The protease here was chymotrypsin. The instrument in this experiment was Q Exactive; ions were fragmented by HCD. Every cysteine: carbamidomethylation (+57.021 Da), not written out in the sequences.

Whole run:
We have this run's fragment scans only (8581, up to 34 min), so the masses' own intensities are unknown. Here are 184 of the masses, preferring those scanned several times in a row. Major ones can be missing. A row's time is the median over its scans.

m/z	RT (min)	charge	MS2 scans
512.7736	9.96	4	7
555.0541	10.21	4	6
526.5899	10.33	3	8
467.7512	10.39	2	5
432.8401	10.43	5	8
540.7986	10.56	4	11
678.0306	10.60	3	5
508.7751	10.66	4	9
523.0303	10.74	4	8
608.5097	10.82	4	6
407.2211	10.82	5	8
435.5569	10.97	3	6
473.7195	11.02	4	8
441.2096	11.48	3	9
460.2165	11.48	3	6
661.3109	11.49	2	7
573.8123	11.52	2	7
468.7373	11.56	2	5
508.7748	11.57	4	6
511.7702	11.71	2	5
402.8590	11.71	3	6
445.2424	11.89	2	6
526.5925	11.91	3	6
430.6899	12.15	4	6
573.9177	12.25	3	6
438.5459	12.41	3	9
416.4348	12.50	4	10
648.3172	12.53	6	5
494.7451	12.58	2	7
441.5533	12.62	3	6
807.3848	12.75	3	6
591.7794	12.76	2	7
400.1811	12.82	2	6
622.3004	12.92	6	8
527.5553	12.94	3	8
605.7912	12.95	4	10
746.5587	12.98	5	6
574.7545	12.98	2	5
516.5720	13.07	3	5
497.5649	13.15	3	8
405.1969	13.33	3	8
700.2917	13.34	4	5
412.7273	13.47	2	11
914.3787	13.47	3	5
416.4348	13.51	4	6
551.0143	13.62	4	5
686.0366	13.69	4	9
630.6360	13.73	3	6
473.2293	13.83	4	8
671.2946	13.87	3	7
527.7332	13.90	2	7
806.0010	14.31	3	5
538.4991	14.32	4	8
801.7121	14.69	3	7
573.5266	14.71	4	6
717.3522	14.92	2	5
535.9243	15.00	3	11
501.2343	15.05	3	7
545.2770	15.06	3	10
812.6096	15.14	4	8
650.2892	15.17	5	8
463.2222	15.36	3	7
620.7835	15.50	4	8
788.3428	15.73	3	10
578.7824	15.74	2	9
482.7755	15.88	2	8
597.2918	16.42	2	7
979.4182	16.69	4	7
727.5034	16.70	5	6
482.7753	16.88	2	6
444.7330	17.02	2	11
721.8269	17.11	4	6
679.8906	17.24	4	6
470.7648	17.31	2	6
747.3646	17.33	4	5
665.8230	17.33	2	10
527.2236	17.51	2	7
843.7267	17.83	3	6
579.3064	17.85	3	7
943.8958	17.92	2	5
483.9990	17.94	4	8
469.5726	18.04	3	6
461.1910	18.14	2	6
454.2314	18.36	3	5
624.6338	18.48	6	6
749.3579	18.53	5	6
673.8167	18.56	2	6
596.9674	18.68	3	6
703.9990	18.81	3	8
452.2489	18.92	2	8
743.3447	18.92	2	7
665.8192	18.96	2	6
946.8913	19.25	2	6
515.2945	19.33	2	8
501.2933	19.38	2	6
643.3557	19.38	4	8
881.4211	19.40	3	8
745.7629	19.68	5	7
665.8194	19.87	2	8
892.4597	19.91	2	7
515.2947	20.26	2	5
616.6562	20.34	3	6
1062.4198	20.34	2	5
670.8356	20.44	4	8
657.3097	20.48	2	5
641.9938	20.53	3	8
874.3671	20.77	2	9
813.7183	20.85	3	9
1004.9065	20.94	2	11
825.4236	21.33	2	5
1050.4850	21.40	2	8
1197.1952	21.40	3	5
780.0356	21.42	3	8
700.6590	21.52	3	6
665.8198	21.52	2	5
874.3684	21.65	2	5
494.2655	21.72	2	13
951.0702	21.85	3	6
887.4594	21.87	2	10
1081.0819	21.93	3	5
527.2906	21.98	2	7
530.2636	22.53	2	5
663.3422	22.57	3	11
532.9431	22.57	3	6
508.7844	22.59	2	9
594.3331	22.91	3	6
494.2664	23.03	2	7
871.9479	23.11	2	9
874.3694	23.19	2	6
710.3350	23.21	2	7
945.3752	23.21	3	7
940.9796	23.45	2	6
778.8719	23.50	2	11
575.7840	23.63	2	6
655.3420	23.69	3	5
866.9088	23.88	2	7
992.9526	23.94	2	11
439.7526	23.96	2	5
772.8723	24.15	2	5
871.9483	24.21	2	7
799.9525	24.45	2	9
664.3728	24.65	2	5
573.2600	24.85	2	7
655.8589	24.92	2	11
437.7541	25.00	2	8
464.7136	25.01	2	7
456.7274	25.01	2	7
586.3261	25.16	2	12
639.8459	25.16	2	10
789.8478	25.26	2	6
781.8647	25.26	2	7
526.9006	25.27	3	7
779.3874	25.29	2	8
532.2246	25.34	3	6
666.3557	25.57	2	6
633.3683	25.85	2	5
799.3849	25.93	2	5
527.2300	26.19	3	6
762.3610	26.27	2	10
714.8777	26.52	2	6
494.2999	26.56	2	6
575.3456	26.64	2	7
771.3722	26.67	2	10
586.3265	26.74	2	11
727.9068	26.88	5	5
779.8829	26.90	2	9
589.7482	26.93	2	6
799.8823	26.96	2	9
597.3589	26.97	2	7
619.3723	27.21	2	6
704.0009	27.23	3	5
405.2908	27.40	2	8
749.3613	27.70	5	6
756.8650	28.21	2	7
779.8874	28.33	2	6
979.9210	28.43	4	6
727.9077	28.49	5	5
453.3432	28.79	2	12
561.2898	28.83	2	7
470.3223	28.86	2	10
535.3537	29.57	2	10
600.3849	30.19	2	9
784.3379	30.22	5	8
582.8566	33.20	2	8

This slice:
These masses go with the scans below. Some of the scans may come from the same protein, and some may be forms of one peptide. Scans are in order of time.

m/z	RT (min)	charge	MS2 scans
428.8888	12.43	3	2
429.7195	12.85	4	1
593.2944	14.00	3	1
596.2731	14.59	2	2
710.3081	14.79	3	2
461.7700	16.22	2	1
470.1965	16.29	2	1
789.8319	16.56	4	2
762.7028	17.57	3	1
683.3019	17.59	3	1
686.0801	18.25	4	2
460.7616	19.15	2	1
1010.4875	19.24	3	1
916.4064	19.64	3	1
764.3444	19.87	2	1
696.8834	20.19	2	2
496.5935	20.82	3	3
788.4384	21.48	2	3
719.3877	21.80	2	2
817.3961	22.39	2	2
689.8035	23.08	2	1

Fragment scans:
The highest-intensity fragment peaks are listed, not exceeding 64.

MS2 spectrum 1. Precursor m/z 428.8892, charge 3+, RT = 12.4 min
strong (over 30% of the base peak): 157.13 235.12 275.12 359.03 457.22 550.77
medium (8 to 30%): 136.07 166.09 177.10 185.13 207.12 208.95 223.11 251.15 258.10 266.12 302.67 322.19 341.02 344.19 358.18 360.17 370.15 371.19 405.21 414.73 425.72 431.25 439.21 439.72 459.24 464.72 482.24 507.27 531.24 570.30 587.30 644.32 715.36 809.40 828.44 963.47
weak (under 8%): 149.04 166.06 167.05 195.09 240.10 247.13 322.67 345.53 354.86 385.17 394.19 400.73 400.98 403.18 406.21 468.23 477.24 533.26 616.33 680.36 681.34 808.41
Rank 1: AIHHQQLPHGF
Est. probability: 99%
Assigned peaks: 157.13 -> a2, 166.09 -> y1, 185.13 -> b2, 195.09 -> internal HG, 207.12 -> internal PH-CO, 223.11 -> y2, 235.12 -> internal PH, 247.13 -> internal HH-CO, 251.15 -> internal IH, 266.12 -> internal HQ, 275.12 -> internal HH, 322.19 -> b3, 358.18 -> b6(2+), 360.17 -> y3, 403.18 -> internal HHQ, 405.21 -> y10(3+), 406.21 -> b7-NH3(2+), 414.73 -> b7(2+), 431.25 -> a4, 439.21 -> y4-H2O, 457.22 -> y4, 459.24 -> b4, 482.24 -> y8(2+), 507.27 -> internal HQQL, 531.24 -> internal HHQQ, 550.77 -> y9(2+), 570.30 -> y5, 587.30 -> b5, 681.34 -> y6-NH3, 715.36 -> b6, 809.40 -> y7-NH3, 828.44 -> b7, 963.47 -> y8

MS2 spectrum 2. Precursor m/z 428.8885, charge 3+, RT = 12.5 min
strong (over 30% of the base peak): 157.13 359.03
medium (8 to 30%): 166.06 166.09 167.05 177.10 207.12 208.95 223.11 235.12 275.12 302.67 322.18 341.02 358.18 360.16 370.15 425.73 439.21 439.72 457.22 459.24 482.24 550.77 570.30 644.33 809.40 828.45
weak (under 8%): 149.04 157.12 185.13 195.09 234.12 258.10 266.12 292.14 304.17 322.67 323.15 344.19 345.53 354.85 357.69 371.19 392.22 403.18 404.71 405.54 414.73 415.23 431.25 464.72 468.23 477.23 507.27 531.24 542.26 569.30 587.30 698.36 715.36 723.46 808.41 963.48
Same precursor as scan 1 and at about the same time. The peaks in common include that scan's y1, y2, y3, y4, y5, y8, y8(2+) and y9(2+).
Rank 1: AIHHQQLPHGF
Est. probability: 99%
Assigned peaks: 157.13 -> a2, 166.09 -> y1, 185.13 -> b2, 195.09 -> internal HG, 207.12 -> internal PH-CO, 223.11 -> y2, 235.12 -> internal PH, 266.12 -> internal HQ, 275.12 -> internal HH, 292.14 -> internal PHG, 304.17 -> b3-H2O, 322.18 -> b3, 358.18 -> b6(2+), 360.16 -> y3, 403.18 -> internal HHQ, 414.73 -> b7(2+), 431.25 -> a4, 439.21 -> y4-H2O, 457.22 -> y4, 459.24 -> b4, 482.24 -> y8(2+), 507.27 -> internal HQQL, 531.24 -> internal HHQQ, 542.26 -> y9-NH3(2+), 550.77 -> y9(2+), 570.30 -> y5, 587.30 -> b5, 698.36 -> y6, 715.36 -> b6, 809.40 -> y7-NH3, 828.45 -> b7, 963.48 -> y8

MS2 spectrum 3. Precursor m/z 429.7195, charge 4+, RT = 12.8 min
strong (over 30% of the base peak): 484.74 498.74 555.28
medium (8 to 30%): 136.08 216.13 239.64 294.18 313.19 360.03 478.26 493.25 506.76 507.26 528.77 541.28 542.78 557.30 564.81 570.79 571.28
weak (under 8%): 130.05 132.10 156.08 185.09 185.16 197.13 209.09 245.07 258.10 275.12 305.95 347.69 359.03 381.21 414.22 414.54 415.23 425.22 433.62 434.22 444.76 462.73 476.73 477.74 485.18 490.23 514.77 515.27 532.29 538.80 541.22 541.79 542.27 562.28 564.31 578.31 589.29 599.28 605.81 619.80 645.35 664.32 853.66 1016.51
Rank 1: RQHRGMTELEPSKF
Est. probability: 90%
Assigned peaks: 239.64 -> y4(2+), 294.18 -> y2, 313.19 -> internal PSK, 381.21 -> y3, 425.22 -> y7(2+), 434.22 -> b7(2+), 478.26 -> y4, 490.23 -> b8-NH3(2+), 498.74 -> b8(2+), 555.28 -> b9(2+), 589.29 -> y5-H2O, 619.80 -> b10(2+)

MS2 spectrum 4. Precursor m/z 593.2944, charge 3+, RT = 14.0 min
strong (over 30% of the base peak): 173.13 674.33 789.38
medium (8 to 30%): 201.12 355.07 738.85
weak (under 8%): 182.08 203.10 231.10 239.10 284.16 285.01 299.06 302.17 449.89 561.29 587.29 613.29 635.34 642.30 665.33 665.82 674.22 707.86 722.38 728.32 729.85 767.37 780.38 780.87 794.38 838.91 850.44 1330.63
Rank 1: TVTEPERDGASPSRIY
Est. probability: 99%
Assigned peaks: 173.13 -> a2, 182.08 -> y1, 201.12 -> b2, 203.10 -> internal TE-CO, 231.10 -> internal TE, 284.16 -> b3-H2O, 302.17 -> b3, 561.29 -> y10(2+), 587.29 -> parent-H2O(3+), 635.34 -> y5, 665.33 -> y12-H2O(2+), 665.82 -> y12-NH3(2+), 674.33 -> y12(2+), 722.38 -> y6, 729.85 -> y13-H2O(2+), 738.85 -> y13(2+), 780.38 -> y14-H2O(2+), 780.87 -> y14-NH3(2+), 789.38 -> y14(2+), 838.91 -> y15(2+), 850.44 -> y8, 1330.63 -> y12-NH3

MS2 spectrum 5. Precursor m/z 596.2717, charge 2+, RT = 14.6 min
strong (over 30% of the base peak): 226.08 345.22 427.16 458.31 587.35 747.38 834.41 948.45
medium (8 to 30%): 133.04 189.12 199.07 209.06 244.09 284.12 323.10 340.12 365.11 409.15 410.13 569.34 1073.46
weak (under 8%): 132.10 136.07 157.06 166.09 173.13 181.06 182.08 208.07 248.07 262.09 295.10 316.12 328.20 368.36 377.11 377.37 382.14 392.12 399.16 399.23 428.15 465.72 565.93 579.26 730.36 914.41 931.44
Rank 1: ENNSCEIRGL
Est. probability: 99%
Assigned peaks: 132.10 -> y1, 133.04 -> immonium C(cam), 189.12 -> y2, 226.08 -> b2-H2O, 244.09 -> b2, 248.07 -> internal SC, 316.12 -> internal NNS, 328.20 -> y3-NH3, 340.12 -> b3-H2O, 345.22 -> y3, 377.11 -> internal SCE, 399.23 -> internal EIR, 427.16 -> b4-H2O, 458.31 -> y4, 465.72 -> y8-H2O(2+), 569.34 -> y5-H2O, 587.35 -> y5, 730.36 -> y6-NH3, 747.38 -> y6, 834.41 -> y7, 948.45 -> y8

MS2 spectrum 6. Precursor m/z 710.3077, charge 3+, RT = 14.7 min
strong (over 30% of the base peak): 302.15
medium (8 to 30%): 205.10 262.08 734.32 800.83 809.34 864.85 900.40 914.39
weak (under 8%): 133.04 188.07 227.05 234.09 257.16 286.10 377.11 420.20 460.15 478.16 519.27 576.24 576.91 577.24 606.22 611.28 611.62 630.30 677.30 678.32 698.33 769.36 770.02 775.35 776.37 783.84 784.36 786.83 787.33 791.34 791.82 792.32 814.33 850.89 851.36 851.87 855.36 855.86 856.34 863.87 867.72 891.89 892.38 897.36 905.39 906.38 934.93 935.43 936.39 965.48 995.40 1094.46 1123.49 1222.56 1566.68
Rank 1: TCDTQKGTCEQGPHQVPW
Est. probability: 99%
Assigned peaks: 133.04 -> immonium C(cam), 205.10 -> y1, 234.09 -> a2, 257.16 -> internal QK, 262.08 -> b2, 302.15 -> y2, 377.11 -> b3, 420.20 -> internal QGPH, 460.15 -> b4-H2O, 478.16 -> b4, 606.22 -> b5, 734.32 -> b6, 791.34 -> b7, 791.82 -> b14-H2O(2+), 792.32 -> b14-NH3(2+), 800.83 -> b14(2+), 855.86 -> b15-H2O(2+), 856.34 -> b15-NH3(2+), 864.85 -> b15(2+), 892.38 -> b8, 905.39 -> b16-H2O(2+), 914.39 -> b16(2+)

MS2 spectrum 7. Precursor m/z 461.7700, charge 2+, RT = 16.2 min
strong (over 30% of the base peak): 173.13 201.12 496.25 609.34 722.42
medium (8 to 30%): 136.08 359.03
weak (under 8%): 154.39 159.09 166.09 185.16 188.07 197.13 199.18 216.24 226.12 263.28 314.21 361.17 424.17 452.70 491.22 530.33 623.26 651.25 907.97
Rank 1: TVILGRTY
Est. probability: 80%
Assigned peaks: 136.08 -> immonium Y, 173.13 -> a2, 201.12 -> b2, 314.21 -> b3, 496.25 -> y4, 609.34 -> y5, 722.42 -> y6

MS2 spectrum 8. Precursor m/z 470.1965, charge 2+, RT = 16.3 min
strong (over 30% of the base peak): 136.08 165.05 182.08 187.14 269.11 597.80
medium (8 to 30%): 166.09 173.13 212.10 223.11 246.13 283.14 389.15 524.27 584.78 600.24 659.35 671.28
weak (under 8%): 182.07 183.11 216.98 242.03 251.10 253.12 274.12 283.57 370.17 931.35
Rank 1: CLDPGGASY
Est. probability: 99%
Assigned peaks: 136.08 -> immonium Y, 182.08 -> y1, 212.10 -> internal PGG, 246.13 -> a2, 251.10 -> y2-H2O, 269.11 -> y2, 274.12 -> b2, 283.14 -> internal PGGA, 370.17 -> internal PGGAS, 389.15 -> b3, 600.24 -> b6, 671.28 -> b7

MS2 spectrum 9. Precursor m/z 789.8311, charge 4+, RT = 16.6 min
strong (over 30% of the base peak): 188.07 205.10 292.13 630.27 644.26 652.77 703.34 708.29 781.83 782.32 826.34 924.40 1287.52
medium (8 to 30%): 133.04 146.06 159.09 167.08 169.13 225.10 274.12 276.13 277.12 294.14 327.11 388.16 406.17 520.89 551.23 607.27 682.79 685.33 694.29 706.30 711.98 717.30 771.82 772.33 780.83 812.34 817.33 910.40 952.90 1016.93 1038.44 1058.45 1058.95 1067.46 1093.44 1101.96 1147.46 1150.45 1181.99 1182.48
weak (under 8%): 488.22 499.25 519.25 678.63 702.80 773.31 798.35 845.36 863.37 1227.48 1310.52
Rank 1: SHPRDIGCDQHTSCPVGQTCCPSLGGSW
Est. probability: 99%
Assigned peaks: 133.04 -> immonium C(cam), 159.09 -> immonium W, 205.10 -> y1, 225.10 -> b2, 274.12 -> y2-H2O, 292.13 -> y2, 388.16 -> y4-H2O, 406.17 -> y4, 499.25 -> internal PSLGGS, 519.25 -> y5, 551.23 -> b14(3+), 685.33 -> y7-H2O, 694.29 -> b12-NH3(2+), 702.80 -> b12(2+), 703.34 -> y7, 711.98 -> b19(3+), 817.33 -> b14-H2O(2+), 826.34 -> b14(2+), 845.36 -> y8-H2O, 863.37 -> y8, 924.40 -> b16(2+), 952.90 -> b17(2+), 1016.93 -> b18(2+), 1038.44 -> b9, 1058.45 -> b19-H2O(2+), 1058.95 -> b19-NH3(2+), 1067.46 -> b19(2+), 1147.46 -> b20(2+), 1227.48 -> b21(2+), 1310.52 -> b23-H2O(2+)

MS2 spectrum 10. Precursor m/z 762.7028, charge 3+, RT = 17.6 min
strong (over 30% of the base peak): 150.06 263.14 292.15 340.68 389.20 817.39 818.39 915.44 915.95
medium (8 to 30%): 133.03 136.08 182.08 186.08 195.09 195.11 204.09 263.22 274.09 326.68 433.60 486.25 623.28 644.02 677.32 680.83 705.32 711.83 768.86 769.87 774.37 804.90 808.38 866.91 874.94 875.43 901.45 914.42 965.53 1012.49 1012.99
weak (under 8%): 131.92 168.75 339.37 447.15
Rank 1: GHPPPPPPPPEYGPHADSPVLM
Est. probability: 90%
Assigned peaks: 136.08 -> immonium Y, 150.06 -> y1, 195.09 -> b2, 263.14 -> y2, 292.15 -> b6(2+), 340.68 -> b7(2+), 389.20 -> b8(2+), 486.25 -> b5, 914.42 -> b18(2+), 1012.49 -> b20(2+), 1012.99 -> b20(2+) iso1

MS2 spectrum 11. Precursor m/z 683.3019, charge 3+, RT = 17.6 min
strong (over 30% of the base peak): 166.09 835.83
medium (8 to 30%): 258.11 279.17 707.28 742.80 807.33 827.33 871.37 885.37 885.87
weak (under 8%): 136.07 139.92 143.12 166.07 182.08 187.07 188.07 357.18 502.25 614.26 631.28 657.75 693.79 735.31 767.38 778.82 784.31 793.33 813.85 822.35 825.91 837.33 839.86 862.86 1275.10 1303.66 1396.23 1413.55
Rank 1: DAAVECHRGECQAEGVLF
Est. probability: 99%
Assigned peaks: 166.09 -> y1, 187.07 -> b2, 258.11 -> b3, 279.17 -> y2, 357.18 -> b4, 707.28 -> b12(2+), 742.80 -> b13(2+), 807.33 -> b14(2+), 827.33 -> b15-NH3(2+), 835.83 -> b15(2+), 885.37 -> b16(2+), 885.87 -> b16(2+) iso1, 1413.55 -> b12

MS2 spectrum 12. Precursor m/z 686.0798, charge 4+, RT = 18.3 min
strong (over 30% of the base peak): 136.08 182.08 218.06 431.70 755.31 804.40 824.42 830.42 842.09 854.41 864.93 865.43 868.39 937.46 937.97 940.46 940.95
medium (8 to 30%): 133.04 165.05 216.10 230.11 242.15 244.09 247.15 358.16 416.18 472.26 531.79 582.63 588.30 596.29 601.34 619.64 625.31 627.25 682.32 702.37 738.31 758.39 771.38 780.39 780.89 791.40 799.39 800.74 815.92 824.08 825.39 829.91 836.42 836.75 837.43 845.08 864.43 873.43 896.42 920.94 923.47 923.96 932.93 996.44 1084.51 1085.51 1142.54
Rank 1: GCISRKCPAIREMVSQLQRECY
Est. probability: 99%
Assigned peaks: 133.04 -> immonium C(cam), 136.08 -> immonium Y, 182.08 -> y1, 216.10 -> internal SQ, 218.06 -> b2, 242.15 -> internal QL, 431.70 -> b7(2+), 582.63 -> b15(3+), 625.31 -> b16(3+), 627.25 -> y4, 702.37 -> b6, 755.31 -> y5, 771.38 -> b13-H2O(2+), 780.39 -> b13(2+), 780.89 -> b13(2+) iso1, 800.74 -> b20(3+), 804.40 -> y19(3+), 829.91 -> b14(2+), 842.09 -> y20(3+), 864.43 -> b15-H2O(2+), 864.93 -> b15-NH3(2+), 865.43 -> b15-NH3(2+) iso1, 868.39 -> y6, 873.43 -> b15(2+), 937.46 -> b16(2+), 937.97 -> b16(2+) iso1, 940.46 -> y15(2+), 996.44 -> y7, 1084.51 -> y17(2+)

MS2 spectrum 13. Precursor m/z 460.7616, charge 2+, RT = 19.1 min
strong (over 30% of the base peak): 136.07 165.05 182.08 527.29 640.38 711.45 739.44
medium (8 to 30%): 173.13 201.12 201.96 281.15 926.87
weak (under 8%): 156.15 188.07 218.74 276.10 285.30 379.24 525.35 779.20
Rank 1: DLRAAIVY
Est. probability: 80%
Assigned peaks: 136.07 -> immonium Y, 182.08 -> y1, 201.12 -> a2, 281.15 -> y2, 527.29 -> b5, 640.38 -> b6, 711.45 -> a7, 739.44 -> b7

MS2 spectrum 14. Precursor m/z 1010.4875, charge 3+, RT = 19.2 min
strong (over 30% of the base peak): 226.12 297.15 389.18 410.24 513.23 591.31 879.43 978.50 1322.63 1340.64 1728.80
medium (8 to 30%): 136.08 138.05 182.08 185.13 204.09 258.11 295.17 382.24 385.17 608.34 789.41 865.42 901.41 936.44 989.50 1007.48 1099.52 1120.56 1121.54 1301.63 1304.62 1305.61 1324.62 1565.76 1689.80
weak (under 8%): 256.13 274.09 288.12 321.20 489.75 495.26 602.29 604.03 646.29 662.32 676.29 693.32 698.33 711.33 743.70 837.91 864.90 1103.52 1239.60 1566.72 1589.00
Rank 1: TSGSHPQAIVSSSTPQYPSAEQPTPQALY
Est. probability: 90%
Assigned peaks: 136.08 -> immonium Y, 182.08 -> y1, 185.13 -> internal AI, 226.12 -> internal PQ, 256.13 -> internal PSA, 258.11 -> internal EQ, 295.17 -> y2, 297.15 -> internal PQA, 385.17 -> internal PSAE, 389.18 -> internal PQY, 410.24 -> internal PQAI, 489.75 -> b10(2+), 495.26 -> internal PTPQA, 591.31 -> y5, 608.34 -> internal PTPQAL, 662.32 -> b14-NH3(2+), 789.41 -> y7, 864.90 -> b17(2+), 879.43 -> b9, 978.50 -> b10, 1239.60 -> b13, 1301.63 -> y12, 1322.63 -> b14-H2O, 1340.64 -> b14, 1565.76 -> b16, 1689.80 -> y15, 1728.80 -> b17

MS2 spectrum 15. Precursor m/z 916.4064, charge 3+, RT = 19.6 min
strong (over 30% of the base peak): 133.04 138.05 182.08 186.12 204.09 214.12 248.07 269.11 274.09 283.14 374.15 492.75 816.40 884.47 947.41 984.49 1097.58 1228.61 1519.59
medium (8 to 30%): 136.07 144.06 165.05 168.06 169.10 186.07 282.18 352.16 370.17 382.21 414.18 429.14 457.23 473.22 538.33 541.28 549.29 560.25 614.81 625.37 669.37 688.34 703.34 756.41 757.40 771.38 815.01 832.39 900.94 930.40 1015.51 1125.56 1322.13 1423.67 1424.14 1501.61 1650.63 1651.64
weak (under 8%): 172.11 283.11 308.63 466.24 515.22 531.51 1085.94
Rank 1: NVCVSKQPAIMPGQSYGLEDGSCSY
Est. probability: 99%
Source protein: Heterogeneous nuclear ribonucleoprotein L (Hnrnpl, Q8R081)
Assigned peaks: 133.04 -> immonium C(cam), 136.07 -> immonium Y, 169.10 -> internal PA, 182.08 -> y1, 186.12 -> a2, 214.12 -> b2, 248.07 -> internal SC, 269.11 -> y2, 282.18 -> internal PAI, 283.14 -> internal PGQ, 370.17 -> internal PGQS, 374.15 -> b3, 414.18 -> internal MPGQ, 429.14 -> y3, 457.23 -> b8(2+), 473.22 -> b4, 492.75 -> b9(2+), 549.29 -> b10(2+), 560.25 -> b5, 614.81 -> b11(2+), 688.34 -> b6, 816.40 -> b7, 900.94 -> b17-NH3(2+), 984.49 -> b9, 1097.58 -> b10, 1228.61 -> b11, 1501.61 -> y14-H2O, 1519.59 -> y14, 1650.63 -> y15, 1651.64 -> y15 iso1

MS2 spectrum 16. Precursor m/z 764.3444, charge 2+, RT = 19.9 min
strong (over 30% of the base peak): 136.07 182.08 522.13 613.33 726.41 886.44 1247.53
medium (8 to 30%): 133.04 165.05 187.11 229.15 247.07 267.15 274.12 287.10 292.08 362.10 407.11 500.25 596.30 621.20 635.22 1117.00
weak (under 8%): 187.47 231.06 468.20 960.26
Rank 1: KAGDQIICMDDVY
Est. probability: 99%
Assigned peaks: 133.04 -> immonium C(cam), 136.07 -> immonium Y, 182.08 -> y1, 231.06 -> internal DD, 247.07 -> internal MD, 274.12 -> internal IC, 292.08 -> internal CM, 362.10 -> internal MDD, 407.11 -> internal CMD, 500.25 -> b5, 522.13 -> internal CMDD, 596.30 -> b6-NH3, 613.33 -> b6, 726.41 -> b7, 886.44 -> b8, 1247.53 -> b11

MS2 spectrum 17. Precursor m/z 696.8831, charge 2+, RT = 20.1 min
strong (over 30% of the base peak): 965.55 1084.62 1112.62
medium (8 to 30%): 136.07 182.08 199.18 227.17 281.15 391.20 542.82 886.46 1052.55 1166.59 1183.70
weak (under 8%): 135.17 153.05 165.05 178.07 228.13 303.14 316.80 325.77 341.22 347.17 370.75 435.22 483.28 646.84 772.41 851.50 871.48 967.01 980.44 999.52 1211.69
Rank 1: ILNPRSVAGGFVY
Est. probability: 99%
Assigned peaks: 136.07 -> immonium Y, 182.08 -> y1, 199.18 -> a2, 227.17 -> b2, 228.13 -> internal LN, 281.15 -> y2, 341.22 -> b3, 483.28 -> b10(2+), 851.50 -> b8, 965.55 -> b10, 1052.55 -> y10, 1084.62 -> a11, 1112.62 -> b11, 1166.59 -> y11, 1183.70 -> a12, 1211.69 -> b12

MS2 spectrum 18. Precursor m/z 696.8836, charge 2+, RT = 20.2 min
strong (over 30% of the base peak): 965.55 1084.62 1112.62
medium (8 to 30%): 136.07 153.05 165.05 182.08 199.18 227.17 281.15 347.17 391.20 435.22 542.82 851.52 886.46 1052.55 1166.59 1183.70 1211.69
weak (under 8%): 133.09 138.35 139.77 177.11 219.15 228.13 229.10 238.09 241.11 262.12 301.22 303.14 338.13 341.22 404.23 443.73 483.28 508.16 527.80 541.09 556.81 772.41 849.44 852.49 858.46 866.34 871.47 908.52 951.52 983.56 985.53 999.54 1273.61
The same precursor as scan 17 and at about the same time. The peaks in common include scan 17's b10, b10(2+), b11, b12, y1, y2, y10 and y11.
Rank 1: ILNPRSVAGGFVY
Est. probability: 99%
Assigned peaks: 136.07 -> immonium Y, 182.08 -> y1, 199.18 -> a2, 227.17 -> b2, 228.13 -> internal LN, 262.12 -> internal GGF, 281.15 -> y2, 341.22 -> b3, 483.28 -> b10(2+), 556.81 -> b11(2+), 851.52 -> b8, 908.52 -> b9, 965.55 -> b10, 1052.55 -> y10, 1084.62 -> a11, 1112.62 -> b11, 1166.59 -> y11, 1211.69 -> b12

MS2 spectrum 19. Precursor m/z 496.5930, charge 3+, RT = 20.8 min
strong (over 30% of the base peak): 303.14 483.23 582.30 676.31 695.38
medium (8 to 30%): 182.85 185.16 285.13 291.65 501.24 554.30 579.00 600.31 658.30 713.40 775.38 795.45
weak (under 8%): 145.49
Rank 1: ENTRVIVEMIHF
Est. probability: 90%
Assigned peaks: 285.13 -> y2-H2O, 291.65 -> b5-H2O(2+), 303.14 -> y2, 483.23 -> b4-H2O, 501.24 -> b4, 582.30 -> b5-H2O, 600.31 -> b5, 658.30 -> y5-H2O, 676.31 -> y5, 695.38 -> b6-H2O, 713.40 -> b6, 775.38 -> y6

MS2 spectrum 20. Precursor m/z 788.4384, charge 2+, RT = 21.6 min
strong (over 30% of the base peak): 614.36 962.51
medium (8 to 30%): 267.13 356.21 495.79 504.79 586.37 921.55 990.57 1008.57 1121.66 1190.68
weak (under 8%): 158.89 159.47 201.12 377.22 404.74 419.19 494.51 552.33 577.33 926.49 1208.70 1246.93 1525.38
Rank 1: TSRAVVPPISLSTTF
Est. probability: 99%
Assigned peaks: 201.12 -> internal IS, 267.13 -> y2, 356.21 -> b7(2+), 404.74 -> b8(2+), 495.79 -> b10-H2O(2+), 504.79 -> b10(2+), 552.33 -> b11-H2O(2+), 586.37 -> a6, 614.36 -> b6, 921.55 -> b9, 962.51 -> y9, 990.57 -> b10-H2O, 1008.57 -> b10, 1121.66 -> b11, 1190.68 -> b12-H2O, 1208.70 -> b12

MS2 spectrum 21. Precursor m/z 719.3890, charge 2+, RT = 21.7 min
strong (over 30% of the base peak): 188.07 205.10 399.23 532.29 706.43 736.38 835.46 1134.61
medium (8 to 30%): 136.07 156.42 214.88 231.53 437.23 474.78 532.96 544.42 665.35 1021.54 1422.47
Rank 1: KQAAPPIELDAVW
Est. probability: 99%
Assigned peaks: 205.10 -> y1, 399.23 -> b4, 474.78 -> b9(2+), 532.29 -> b10(2+), 665.35 -> internal PPIELD, 706.43 -> b7, 835.46 -> b8, 1021.54 -> y9-H2O, 1134.61 -> b11

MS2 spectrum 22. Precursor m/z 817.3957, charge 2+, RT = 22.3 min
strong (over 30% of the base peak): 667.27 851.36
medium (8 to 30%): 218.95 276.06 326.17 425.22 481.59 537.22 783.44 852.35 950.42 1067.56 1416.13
Rank 1: LQNSLGAVPSPIDCY
Est. probability: 60%
Assigned peaks: 276.06 -> internal DC, 326.17 -> internal PID, 425.22 -> b4-H2O, 667.27 -> y5, 783.44 -> b8, 851.36 -> y7, 950.42 -> y8

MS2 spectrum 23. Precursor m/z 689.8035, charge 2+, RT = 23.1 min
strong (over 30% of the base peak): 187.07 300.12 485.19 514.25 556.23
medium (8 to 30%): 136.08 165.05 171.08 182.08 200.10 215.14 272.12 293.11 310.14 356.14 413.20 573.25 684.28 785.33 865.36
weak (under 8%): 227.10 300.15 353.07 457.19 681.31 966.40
Rank 1: [+42.0106]-AGELTPEEEAQY
Est. probability: 99%
Assigned peaks: 136.08 -> immonium Y, 171.08 -> b2, 182.08 -> y1, 187.07 -> internal GE, 200.10 -> internal AQ, 215.14 -> internal LT, 227.10 -> internal PE, 272.12 -> a3, 293.11 -> y2-NH3, 300.12 -> b3, 310.14 -> y2, 356.14 -> internal PEE, 413.20 -> b4, 457.19 -> internal TPEE, 485.19 -> internal PEEE, 514.25 -> b5, 556.23 -> internal PEEEA, 684.28 -> internal PEEEAQ, 865.36 -> y7, 966.40 -> y8

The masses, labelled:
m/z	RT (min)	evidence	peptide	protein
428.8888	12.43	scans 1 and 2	AIHHQQLPHGF	-
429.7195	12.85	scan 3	RQHRGMTELEPSKF	-
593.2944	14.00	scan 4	TVTEPERDGASPSRIY	-
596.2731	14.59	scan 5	ENNSCEIRGL	-
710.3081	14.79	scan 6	TCDTQKGTCEQGPHQVPW	-
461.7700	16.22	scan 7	TVILGRTY (uncertain)	-
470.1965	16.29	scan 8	CLDPGGASY	-
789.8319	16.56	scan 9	SHPRDIGCDQHTSCPVGQTCCPSLGGSW	-
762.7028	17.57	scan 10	GHPPPPPPPPEYGPHADSPVLM	-
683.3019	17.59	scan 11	DAAVECHRGECQAEGVLF	-
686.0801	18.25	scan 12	GCISRKCPAIREMVSQLQRECY	-
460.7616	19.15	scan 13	DLRAAIVY (uncertain)	-
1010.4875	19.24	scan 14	TSGSHPQAIVSSSTPQYPSAEQPTPQALY	-
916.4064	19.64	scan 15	NVCVSKQPAIMPGQSYGLEDGSCSY	Hnrnpl
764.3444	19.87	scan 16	KAGDQIICMDDVY	-
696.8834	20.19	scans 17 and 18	ILNPRSVAGGFVY	-
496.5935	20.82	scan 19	ENTRVIVEMIHF	-
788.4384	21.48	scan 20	TSRAVVPPISLSTTF	-
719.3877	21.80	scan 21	KQAAPPIELDAVW	-
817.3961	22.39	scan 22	LQNSLGAVPSPIDCY (uncertain)	-
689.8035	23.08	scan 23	[+42.0106]-AGELTPEEEAQY	-